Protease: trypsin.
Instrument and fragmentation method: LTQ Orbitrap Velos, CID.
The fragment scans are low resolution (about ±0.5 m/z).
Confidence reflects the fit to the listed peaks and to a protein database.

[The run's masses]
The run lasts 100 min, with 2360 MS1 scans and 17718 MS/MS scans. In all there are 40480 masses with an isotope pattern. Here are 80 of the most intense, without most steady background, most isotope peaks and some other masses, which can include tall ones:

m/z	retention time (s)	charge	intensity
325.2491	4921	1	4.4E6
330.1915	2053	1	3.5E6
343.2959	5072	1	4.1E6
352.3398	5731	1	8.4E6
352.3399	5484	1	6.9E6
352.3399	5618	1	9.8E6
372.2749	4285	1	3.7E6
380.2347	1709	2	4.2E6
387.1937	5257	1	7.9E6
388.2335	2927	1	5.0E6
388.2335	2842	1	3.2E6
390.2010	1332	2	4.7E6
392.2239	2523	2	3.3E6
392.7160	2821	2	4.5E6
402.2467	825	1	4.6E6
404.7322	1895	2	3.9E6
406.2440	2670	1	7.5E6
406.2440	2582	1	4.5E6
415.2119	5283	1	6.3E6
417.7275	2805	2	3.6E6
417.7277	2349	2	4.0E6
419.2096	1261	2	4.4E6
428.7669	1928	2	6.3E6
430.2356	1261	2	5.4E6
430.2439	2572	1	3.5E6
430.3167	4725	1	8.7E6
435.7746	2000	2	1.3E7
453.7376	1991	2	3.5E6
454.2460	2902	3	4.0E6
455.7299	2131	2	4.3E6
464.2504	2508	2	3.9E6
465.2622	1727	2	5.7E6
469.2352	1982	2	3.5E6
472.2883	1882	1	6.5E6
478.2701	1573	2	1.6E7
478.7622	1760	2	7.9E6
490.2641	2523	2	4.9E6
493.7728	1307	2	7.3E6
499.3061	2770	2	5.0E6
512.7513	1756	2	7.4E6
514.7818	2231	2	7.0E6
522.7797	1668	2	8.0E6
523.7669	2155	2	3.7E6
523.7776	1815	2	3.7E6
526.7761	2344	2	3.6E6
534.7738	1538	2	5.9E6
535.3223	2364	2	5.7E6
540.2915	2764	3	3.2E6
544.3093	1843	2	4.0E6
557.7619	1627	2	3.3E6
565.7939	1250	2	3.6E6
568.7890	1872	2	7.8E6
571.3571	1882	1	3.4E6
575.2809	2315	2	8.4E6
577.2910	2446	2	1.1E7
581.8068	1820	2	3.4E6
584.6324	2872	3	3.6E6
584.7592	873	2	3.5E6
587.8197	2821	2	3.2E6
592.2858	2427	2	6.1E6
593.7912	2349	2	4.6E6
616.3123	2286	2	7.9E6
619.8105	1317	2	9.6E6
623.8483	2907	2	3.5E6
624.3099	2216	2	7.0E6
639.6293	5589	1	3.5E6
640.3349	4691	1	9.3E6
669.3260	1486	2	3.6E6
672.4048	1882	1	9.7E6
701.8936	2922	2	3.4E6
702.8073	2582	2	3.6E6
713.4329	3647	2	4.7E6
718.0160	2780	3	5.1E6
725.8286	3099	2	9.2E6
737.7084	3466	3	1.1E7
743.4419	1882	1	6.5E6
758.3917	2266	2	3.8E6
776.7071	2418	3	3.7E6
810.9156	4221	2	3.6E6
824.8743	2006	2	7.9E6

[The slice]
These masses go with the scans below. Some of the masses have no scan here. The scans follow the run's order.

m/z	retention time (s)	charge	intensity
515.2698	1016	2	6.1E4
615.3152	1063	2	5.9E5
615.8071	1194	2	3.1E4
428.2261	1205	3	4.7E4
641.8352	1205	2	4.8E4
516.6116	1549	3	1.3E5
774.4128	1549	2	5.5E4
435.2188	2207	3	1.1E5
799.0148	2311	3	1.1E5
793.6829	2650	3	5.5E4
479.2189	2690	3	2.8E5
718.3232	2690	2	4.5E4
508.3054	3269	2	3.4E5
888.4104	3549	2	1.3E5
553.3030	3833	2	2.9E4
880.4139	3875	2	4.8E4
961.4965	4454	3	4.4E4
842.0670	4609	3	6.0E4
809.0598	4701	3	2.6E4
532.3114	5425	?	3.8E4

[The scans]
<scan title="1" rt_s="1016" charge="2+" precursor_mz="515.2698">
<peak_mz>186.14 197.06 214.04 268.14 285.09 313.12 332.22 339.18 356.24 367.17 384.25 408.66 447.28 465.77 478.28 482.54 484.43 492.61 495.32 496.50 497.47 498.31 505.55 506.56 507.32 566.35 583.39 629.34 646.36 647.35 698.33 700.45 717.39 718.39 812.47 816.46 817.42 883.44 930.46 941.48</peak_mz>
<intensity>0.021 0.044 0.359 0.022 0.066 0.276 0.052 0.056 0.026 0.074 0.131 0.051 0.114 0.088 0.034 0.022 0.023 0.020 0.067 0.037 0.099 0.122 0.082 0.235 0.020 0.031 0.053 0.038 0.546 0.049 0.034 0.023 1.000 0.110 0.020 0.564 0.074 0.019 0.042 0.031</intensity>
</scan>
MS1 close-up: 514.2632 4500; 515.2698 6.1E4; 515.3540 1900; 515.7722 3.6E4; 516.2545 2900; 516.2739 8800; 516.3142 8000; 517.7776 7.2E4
Explained peaks: {"186.14": "a2", "197.06": "b2-NH3", "214.04": "b2", "313.12": "b3", "332.22": "y3", "356.24": "a4", "367.17": "b4-NH3", "384.25": "b4", "408.66": "y8(2+)", "447.28": "y4", "465.77": "y9(2+)", "495.32": "b5-NH3", "506.56": "prec-H2O(2+)", "566.35": "b6-NH3", "583.39": "b6", "629.34": "y6-NH3", "646.36": "y6", "647.35": "y6+i", "698.33": "b7", "700.45": "y7-NH3", "717.39": "y7", "718.39": "y7+i", "812.47": "b8", "816.46": "y8", "817.42": "y8+i", "883.44": "b9", "930.46": "y9"}
Sequence: VNVAQADNAK (confidence 0.99)

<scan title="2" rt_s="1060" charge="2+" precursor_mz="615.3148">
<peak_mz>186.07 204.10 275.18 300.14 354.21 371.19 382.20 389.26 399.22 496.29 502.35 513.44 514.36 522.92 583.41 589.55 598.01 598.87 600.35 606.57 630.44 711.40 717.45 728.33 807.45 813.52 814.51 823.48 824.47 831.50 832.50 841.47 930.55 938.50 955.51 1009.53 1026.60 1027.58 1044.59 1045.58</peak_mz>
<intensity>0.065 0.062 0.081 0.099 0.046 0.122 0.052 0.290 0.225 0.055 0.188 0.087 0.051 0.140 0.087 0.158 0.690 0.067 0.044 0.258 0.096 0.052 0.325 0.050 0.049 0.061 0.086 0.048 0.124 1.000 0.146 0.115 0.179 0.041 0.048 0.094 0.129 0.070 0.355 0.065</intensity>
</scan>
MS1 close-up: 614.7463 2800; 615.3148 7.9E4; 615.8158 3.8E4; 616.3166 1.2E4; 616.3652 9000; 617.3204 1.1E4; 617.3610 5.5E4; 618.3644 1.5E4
Explained peaks: {"204.10": "y2", "275.18": "y3", "300.14": "b3", "371.19": "a4 or y4-H2O", "382.20": "b4-NH3", "389.26": "y4", "399.22": "b4", "496.29": "b5-NH3", "502.35": "y5", "513.44": "b5", "522.92": "y10(2+)", "600.35": "b6", "606.57": "prec-H2O(2+)", "630.44": "y6", "711.40": "b7-NH3", "717.45": "y7", "728.33": "b7", "814.51": "y8-NH3", "823.48": "b8-H2O", "824.47": "b8-NH3", "831.50": "y8", "832.50": "y8+i", "841.47": "b8", "930.55": "y9", "938.50": "b9-NH3", "955.51": "b9", "1009.53": "b10-NH3", "1026.60": "b10 or y10-H2O", "1044.59": "y10", "1045.58": "y10+i"}
Sequence: GQNVNSQINAGK (confidence 0.99)

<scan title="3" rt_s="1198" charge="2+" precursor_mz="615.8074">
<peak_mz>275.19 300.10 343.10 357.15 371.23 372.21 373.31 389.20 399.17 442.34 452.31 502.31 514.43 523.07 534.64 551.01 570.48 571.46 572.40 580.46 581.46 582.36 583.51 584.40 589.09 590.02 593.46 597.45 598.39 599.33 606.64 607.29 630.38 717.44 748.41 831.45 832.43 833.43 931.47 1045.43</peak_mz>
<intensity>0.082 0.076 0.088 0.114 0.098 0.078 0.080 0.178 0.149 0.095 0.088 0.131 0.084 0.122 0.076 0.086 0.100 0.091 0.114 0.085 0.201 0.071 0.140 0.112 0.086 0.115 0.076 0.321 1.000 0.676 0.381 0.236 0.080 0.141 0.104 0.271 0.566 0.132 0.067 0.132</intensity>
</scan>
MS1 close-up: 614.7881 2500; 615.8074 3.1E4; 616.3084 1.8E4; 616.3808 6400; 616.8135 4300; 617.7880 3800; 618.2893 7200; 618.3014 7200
Compared with scan 2, this peptide measures about 0.99 Da heavier. Shared peaks include that scan's b3, b4, y3, y4, y5, y6 and y7.
Explained peaks: {"275.19": "y3", "300.10": "b3", "371.23": "a4 or y4-H2O", "389.20": "y4", "399.17": "b4", "502.31": "y5", "606.64": "prec-H2O(2+)", "630.38": "y6", "717.44": "y7", "832.43": "y8", "833.43": "y8+i", "931.47": "y9", "1045.43": "y10"}
Sequence: GQNVN[Deamidated]SQINAGK (confidence 0.99)

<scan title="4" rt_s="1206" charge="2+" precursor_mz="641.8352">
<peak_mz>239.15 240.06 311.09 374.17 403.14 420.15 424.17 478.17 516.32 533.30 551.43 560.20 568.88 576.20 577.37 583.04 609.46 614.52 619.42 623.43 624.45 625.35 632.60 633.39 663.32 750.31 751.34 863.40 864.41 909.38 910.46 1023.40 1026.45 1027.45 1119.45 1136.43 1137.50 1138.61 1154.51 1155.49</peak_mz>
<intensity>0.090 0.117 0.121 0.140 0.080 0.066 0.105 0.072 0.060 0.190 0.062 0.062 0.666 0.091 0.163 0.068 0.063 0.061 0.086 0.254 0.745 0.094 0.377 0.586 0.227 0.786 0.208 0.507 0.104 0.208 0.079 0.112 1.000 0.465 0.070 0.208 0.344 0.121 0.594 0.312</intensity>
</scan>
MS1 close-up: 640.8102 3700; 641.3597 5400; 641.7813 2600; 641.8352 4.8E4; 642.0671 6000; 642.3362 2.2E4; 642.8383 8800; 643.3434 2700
Explained peaks: {"239.15": "b2-H2O", "240.06": "b2-NH3", "374.17": "y3", "403.14": "b3-NH3", "420.15": "b3", "516.32": "b4-NH3", "533.30": "b4", "568.88": "b10(2+) or y10-H2O(2+)", "576.20": "y5", "632.60": "prec-H2O(2+)", "663.32": "y6", "750.31": "y7", "751.34": "y7+i", "863.40": "y8", "864.41": "y8+i", "909.38": "b8", "910.46": "b8+i", "1023.40": "b9", "1026.45": "y9", "1027.45": "y9+i", "1119.45": "b10-NH3", "1136.43": "b10", "1137.50": "y10-NH3", "1138.61": "y10-NH3+i", "1154.51": "y10", "1155.49": "y10+i"}
Sequence: KQYISSSDNLK (confidence 0.99)

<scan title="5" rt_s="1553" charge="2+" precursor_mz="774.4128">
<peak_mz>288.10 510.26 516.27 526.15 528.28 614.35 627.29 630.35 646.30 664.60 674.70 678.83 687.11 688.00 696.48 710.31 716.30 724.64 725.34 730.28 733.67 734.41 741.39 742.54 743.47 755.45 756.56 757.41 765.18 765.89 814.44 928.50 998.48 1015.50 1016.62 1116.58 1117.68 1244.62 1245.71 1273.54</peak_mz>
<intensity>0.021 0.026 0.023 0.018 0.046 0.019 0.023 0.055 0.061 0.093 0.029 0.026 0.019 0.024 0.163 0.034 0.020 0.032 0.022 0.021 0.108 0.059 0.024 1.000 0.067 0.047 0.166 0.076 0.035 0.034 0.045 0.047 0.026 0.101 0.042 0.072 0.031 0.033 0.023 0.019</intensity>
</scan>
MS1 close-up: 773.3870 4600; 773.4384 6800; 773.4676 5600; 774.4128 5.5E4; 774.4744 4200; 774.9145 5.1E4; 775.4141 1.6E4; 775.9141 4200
Explained peaks: {"516.27": "y4", "630.35": "y5", "696.48": "y12(2+)", "716.30": "b7-H2O", "725.34": "y6-H2O", "734.41": "b7", "743.47": "y6", "814.44": "y7", "928.50": "y8", "998.48": "y9-NH3", "1015.50": "y9", "1016.62": "y9+i", "1116.58": "y10", "1117.68": "y10+i", "1244.62": "y11", "1245.71": "y11+i", "1273.54": "b12"}
Sequence: GVM[Oxidation]QTSNALNQLKK (confidence 0.99)

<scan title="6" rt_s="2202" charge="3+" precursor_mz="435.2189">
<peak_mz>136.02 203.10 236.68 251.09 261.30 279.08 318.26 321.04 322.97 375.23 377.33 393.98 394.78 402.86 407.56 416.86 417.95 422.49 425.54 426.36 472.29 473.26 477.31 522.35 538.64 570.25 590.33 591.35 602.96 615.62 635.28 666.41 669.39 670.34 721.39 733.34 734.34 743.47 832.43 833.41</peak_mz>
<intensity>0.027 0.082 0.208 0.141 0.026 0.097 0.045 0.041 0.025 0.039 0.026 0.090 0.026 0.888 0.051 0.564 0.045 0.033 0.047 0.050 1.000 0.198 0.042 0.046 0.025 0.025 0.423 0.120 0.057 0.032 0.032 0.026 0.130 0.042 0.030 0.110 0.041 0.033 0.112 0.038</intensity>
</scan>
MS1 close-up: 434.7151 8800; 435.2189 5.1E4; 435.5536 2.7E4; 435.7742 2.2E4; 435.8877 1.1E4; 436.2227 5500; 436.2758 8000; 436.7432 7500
Explained peaks: {"136.02": "Imm-Y", "236.68": "y5(2+)", "261.30": "y3", "318.26": "y6(2+)", "375.23": "y4", "416.86": "b7(2+)", "472.29": "y5", "473.26": "y5+i", "522.35": "b5", "602.96": "y11(2+)", "635.28": "y6", "669.39": "b6", "670.34": "b6+i", "832.43": "b7", "833.41": "b7+i"}
Sequence: VGHLDFYPNGGK (confidence 0.99)

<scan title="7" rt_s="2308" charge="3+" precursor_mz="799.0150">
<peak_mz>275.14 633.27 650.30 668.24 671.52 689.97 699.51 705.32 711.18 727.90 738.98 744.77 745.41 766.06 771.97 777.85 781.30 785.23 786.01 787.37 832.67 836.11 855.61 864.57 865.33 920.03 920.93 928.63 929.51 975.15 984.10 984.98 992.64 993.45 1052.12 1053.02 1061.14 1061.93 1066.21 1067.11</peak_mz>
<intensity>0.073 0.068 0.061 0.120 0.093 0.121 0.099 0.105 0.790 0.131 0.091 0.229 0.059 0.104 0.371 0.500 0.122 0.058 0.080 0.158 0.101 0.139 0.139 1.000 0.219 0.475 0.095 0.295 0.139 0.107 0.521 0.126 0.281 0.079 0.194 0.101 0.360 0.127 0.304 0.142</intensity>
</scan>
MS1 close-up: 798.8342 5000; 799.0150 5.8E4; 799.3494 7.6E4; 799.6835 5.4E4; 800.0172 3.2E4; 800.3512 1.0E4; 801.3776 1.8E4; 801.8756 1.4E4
Explained peaks: {"275.14": "y2", "633.27": "y6", "650.30": "b5-H2O", "668.24": "b5", "671.52": "y11(2+)", "711.18": "y18(3+)", "727.90": "y12(2+)", "744.77": "y19(3+)", "785.23": "y13(2+)", "836.11": "y14(2+)", "855.61": "y15-H2O(2+)", "864.57": "y15(2+)", "928.63": "y16(2+)", "992.64": "y17(2+)", "1052.12": "b18-H2O(2+)", "1061.14": "b18(2+)", "1066.21": "y18(2+)"}
Sequence: YTM[Oxidation]QQGTDIYM[Oxidation]FNHATADQK (confidence 0.99)

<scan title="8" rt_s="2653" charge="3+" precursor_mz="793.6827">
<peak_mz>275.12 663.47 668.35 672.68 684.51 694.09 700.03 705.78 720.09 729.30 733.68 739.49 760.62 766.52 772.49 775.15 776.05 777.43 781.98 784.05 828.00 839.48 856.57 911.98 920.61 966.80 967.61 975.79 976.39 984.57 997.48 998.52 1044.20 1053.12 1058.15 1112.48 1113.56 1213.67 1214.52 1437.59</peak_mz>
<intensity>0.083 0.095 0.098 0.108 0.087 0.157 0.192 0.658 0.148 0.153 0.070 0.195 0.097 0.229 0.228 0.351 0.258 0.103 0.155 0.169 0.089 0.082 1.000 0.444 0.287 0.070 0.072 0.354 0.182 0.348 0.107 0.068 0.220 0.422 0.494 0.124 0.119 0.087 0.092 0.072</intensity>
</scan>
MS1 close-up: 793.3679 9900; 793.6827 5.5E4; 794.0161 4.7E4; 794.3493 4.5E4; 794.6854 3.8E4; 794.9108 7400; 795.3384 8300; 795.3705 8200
Against scan 7, the neutral mass is about 16.00 Da lighter. Recurring here: scan 7's b5 and y2. Shifted by that mass, divided by the ion's charge: that scan's b18(2+) to 1053.12, y11(2+) to 663.47, y12(2+) to 720.09, y13(2+) to 777.43, y14(2+) to 828.00.
Explained peaks: {"275.12": "y2", "663.47": "y11(2+)", "668.35": "b5", "705.78": "y18(3+)", "720.09": "y12(2+)", "739.49": "b12-H2O(2+) or y19(3+)", "777.43": "y13(2+)", "828.00": "y14(2+)", "856.57": "y15(2+)", "920.61": "y16(2+)", "984.57": "y17(2+)", "1044.20": "b18-H2O(2+)", "1053.12": "b18(2+)", "1058.15": "y18(2+)"}
Sequence: YTM[Oxidation]QQGTDIYMFNHATADQK (confidence 0.90)

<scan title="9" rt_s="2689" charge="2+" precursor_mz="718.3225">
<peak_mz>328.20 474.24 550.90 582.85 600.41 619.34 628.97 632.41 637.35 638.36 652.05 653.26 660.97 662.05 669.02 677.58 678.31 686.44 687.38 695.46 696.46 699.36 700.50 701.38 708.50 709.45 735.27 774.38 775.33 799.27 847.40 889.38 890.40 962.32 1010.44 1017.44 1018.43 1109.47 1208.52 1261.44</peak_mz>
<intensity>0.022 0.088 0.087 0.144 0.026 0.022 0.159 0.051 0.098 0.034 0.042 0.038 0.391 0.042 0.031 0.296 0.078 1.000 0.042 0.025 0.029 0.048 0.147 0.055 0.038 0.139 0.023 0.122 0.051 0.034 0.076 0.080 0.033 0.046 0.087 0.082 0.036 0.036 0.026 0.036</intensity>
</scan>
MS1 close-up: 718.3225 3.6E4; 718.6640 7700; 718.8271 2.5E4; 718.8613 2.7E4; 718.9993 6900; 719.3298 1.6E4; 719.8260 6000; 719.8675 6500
Explained peaks: {"474.24": "y3", "582.85": "y8(2+)", "619.34": "y4-H2O", "632.41": "y9(2+)", "637.35": "y4", "638.36": "y4+i", "660.97": "y10(2+)", "709.45": "prec-H2O(2+)", "774.38": "y5", "775.33": "y5+i", "799.27": "b7", "889.38": "y6", "890.40": "y6+i", "962.32": "b8", "1017.44": "y7", "1018.43": "y7+i", "1261.44": "b10"}
Sequence: N[Deamidated]GVM[Oxidation]QDHYWLR (confidence 0.98)

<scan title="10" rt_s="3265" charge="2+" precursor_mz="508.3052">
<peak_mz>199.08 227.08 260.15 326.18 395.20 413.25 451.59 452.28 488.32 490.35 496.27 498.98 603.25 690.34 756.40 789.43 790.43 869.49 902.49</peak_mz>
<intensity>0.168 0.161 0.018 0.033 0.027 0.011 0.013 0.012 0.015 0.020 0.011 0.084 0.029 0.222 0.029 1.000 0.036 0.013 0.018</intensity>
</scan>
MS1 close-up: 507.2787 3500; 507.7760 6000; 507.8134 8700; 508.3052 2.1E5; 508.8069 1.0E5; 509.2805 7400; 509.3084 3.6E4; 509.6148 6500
Explained peaks: {"199.08": "a2", "227.08": "b2", "260.15": "y2", "326.18": "b3", "413.25": "b4", "498.98": "prec-H2O(2+)", "603.25": "y5", "690.34": "y6", "756.40": "b7", "789.43": "y7", "790.43": "y7+i", "869.49": "b8"}
Sequence: LIVSDLDLK (confidence 0.99)

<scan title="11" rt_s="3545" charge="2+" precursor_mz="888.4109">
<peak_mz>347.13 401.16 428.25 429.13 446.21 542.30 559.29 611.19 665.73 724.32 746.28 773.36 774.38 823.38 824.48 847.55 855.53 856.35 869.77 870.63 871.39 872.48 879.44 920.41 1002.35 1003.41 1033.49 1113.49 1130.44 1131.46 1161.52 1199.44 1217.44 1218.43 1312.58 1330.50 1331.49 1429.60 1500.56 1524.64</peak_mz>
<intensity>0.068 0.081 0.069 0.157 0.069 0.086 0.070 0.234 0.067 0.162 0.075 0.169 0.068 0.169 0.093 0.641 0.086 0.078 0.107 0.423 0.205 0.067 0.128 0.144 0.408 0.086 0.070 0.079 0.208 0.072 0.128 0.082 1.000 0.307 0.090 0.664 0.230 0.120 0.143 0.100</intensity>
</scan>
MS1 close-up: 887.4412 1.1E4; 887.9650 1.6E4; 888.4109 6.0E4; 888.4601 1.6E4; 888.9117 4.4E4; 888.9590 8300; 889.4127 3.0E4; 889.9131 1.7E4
Explained peaks: {"347.13": "b3", "428.25": "b4-H2O", "429.13": "b4-NH3", "446.21": "b4", "542.30": "b5-NH3", "559.29": "b5", "611.19": "y5", "665.73": "y11(2+)", "724.32": "y6", "746.28": "a7", "774.38": "b7", "879.44": "prec-H2O(2+)", "1002.35": "y8", "1003.41": "y8+i", "1113.49": "y9-NH3", "1130.44": "y9", "1131.46": "y9+i", "1199.44": "y10-H2O", "1217.44": "y10", "1218.43": "y10+i", "1312.58": "b11", "1330.50": "y11", "1331.49": "y11+i", "1429.60": "y12", "1500.56": "y13", "1524.64": "b13-H2O"}
Sequence: QFAVLSQDYIM[Oxidation]DDSK (confidence 0.99)

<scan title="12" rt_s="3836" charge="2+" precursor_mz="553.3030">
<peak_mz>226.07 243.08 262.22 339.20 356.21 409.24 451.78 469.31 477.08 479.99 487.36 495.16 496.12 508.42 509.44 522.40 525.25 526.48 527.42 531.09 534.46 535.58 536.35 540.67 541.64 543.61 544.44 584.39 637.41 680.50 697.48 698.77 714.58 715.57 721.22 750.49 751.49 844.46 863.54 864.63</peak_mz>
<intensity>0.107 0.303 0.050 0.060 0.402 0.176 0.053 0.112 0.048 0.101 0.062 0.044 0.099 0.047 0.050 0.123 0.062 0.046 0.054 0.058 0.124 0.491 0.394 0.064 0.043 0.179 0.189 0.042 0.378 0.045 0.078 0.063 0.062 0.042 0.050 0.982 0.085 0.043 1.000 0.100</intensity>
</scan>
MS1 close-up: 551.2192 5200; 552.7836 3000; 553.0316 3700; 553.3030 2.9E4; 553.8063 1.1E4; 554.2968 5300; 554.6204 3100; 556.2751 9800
Explained peaks: {"226.07": "b2-NH3", "243.08": "b2", "262.22": "y2", "339.20": "b3-NH3", "356.21": "b3", "409.24": "y3", "469.31": "b4", "522.40": "y4", "544.44": "prec-H2O(2+)", "584.39": "b5", "637.41": "y5", "680.50": "b6-NH3", "697.48": "b6", "750.49": "y6", "751.49": "y6+i", "844.46": "b7", "863.54": "y7", "864.63": "y7+i"}
Sequence: NQIIDIFSR (confidence 0.99)

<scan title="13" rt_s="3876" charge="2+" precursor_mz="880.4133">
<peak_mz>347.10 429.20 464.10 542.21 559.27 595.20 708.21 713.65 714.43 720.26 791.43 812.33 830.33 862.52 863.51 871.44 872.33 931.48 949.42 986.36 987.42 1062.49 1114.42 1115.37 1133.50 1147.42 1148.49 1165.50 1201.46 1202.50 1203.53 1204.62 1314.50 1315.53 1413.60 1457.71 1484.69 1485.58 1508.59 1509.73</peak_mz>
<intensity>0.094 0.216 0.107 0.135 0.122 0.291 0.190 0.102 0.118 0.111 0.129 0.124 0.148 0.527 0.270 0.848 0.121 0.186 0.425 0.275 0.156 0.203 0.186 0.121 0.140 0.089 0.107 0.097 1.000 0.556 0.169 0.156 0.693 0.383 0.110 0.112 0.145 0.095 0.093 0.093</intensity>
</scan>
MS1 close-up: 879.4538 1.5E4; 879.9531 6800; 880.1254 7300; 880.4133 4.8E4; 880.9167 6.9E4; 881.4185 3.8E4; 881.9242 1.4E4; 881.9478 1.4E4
Compared with scan 11, this peptide measures about 16.00 Da lighter. Recurring here: that scan's b3 and b5. Shifted by that mass: scan 11's y5 to 595.20, y6 to 708.21, y8 to 986.36, y9 to 1114.42, y10 to 1201.46.
Explained peaks: {"347.10": "b3", "429.20": "b4-NH3", "464.10": "y4", "542.21": "b5-NH3", "559.27": "b5", "595.20": "y5", "708.21": "y6", "986.36": "y8", "987.42": "y8+i", "1114.42": "y9", "1115.37": "y9+i", "1148.49": "b10-NH3", "1165.50": "b10", "1201.46": "y10", "1202.50": "y10+i", "1314.50": "y11", "1315.53": "y11+i", "1413.60": "y12", "1484.69": "y13", "1485.58": "y13+i", "1508.59": "b13-H2O", "1509.73": "b13-H2O+i"}
Sequence: QFAVLSQDYIMDDSK (confidence 0.99)

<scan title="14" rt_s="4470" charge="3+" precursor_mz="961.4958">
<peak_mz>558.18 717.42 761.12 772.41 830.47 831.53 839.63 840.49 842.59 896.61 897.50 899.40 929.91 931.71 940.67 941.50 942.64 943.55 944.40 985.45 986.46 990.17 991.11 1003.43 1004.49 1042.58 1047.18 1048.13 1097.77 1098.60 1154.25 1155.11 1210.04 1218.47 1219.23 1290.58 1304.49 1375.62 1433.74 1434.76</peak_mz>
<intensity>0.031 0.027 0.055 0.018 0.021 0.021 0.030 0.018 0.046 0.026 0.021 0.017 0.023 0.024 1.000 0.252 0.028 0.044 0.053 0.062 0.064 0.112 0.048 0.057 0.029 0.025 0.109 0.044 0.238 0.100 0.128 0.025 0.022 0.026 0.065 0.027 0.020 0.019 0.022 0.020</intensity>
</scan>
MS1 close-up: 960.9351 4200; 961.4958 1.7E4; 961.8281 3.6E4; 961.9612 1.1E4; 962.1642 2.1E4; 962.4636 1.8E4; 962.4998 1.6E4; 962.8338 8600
Explained peaks: {"717.42": "y14(2+)", "761.12": "y15(2+)", "842.59": "y16(2+)", "940.67": "y18(2+)", "985.45": "b9-H2O", "986.46": "b9-NH3", "990.17": "y19(2+)", "1003.43": "b9", "1004.49": "b9+i", "1047.18": "y20(2+)", "1097.77": "y21(2+)", "1154.25": "y22(2+) or b22-H2O(2+)", "1433.74": "y14", "1434.76": "y14+i"}
Sequence: ELGFEITNVPVYSPDAIAEHAAIQAAR (confidence 0.90)

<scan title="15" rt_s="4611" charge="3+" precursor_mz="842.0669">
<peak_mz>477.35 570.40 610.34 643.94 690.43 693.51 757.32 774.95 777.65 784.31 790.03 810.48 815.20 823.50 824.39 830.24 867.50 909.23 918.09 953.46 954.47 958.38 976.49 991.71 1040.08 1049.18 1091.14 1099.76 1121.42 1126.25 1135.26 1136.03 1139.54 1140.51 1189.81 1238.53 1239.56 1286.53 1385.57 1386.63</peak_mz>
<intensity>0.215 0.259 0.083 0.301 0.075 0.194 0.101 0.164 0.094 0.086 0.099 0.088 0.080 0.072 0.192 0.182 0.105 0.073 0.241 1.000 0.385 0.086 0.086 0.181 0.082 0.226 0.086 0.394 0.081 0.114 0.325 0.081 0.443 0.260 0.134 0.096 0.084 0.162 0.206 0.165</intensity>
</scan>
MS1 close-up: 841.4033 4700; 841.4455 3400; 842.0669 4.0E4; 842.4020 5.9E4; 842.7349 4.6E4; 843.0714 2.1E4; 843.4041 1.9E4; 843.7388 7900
Explained peaks: {"477.35": "y9(2+)", "570.40": "b11(2+) or y10(2+)", "610.34": "y6", "643.94": "y11(2+)", "690.43": "b7", "693.51": "y12(2+) or b13(2+)", "757.32": "y7", "774.95": "y13(2+)", "810.48": "y14(2+)", "867.50": "y15(2+)", "918.09": "y16(2+)", "953.46": "y9", "954.47": "y9+i", "958.38": "b10-H2O or b17(2+)", "976.49": "b10", "991.71": "y17(2+)", "1040.08": "y18-H2O(2+)", "1049.18": "y18(2+)", "1099.76": "y19(2+)", "1121.42": "y10-H2O or b11-H2O", "1135.26": "y20(2+)", "1139.54": "y10 or b11", "1189.81": "b22(2+)", "1238.53": "b12", "1239.56": "b12+i", "1286.53": "y11", "1385.57": "y12 or b13"}
Sequence: GVVATDFTNAYVM[Oxidation]WPVM[Oxidation]FSAGTK (confidence 0.99)

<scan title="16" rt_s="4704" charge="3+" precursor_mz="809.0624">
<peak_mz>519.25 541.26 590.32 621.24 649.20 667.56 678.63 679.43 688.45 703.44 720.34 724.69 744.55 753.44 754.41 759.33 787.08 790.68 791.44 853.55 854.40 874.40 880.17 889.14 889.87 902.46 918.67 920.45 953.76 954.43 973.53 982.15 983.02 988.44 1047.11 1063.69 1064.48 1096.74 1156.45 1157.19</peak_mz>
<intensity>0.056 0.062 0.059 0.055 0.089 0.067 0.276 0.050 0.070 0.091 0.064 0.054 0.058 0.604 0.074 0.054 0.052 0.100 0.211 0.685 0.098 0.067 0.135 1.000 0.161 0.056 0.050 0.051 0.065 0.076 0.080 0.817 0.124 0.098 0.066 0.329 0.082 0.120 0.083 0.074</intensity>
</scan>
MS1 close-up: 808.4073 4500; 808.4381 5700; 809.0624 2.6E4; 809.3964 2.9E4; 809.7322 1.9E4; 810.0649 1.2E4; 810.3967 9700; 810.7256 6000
Explained peaks: {"541.26": "y5", "649.20": "b5", "667.56": "y12(2+)", "688.45": "y6", "720.34": "b6", "753.44": "y14(2+)", "759.33": "y7", "853.55": "y16(2+)", "874.40": "y8", "880.17": "y17-H2O(2+)", "889.14": "y17(2+)", "902.46": "b8-H2O", "920.45": "b8", "982.15": "y18(2+)", "988.44": "y9", "1063.69": "y19(2+)", "1156.45": "y21(2+)"}
Sequence: LGEYWASLGDVFVNDAFGTAHR (confidence 0.90)

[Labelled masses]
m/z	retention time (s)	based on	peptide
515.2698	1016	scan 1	VNVAQADNAK
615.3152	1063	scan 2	GQNVNSQINAGK
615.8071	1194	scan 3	GQNVN[Deamidated]SQINAGK
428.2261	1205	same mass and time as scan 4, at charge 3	KQYISSSDNLK
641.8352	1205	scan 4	KQYISSSDNLK
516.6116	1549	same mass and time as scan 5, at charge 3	GVM[Oxidation]QTSNALNQLKK
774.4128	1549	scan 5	GVM[Oxidation]QTSNALNQLKK
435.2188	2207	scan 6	VGHLDFYPNGGK
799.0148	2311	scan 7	YTM[Oxidation]QQGTDIYM[Oxidation]FNHATADQK
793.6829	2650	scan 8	YTM[Oxidation]QQGTDIYMFNHATADQK
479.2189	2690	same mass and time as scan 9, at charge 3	N[Deamidated]GVM[Oxidation]QDHYWLR
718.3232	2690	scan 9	N[Deamidated]GVM[Oxidation]QDHYWLR
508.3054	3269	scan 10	LIVSDLDLK
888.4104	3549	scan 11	QFAVLSQDYIM[Oxidation]DDSK
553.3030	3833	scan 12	NQIIDIFSR
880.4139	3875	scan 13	QFAVLSQDYIMDDSK
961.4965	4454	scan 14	ELGFEITNVPVYSPDAIAEHAAIQAAR
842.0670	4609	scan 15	GVVATDFTNAYVM[Oxidation]WPVM[Oxidation]FSAGTK
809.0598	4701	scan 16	LGEYWASLGDVFVNDAFGTAHR
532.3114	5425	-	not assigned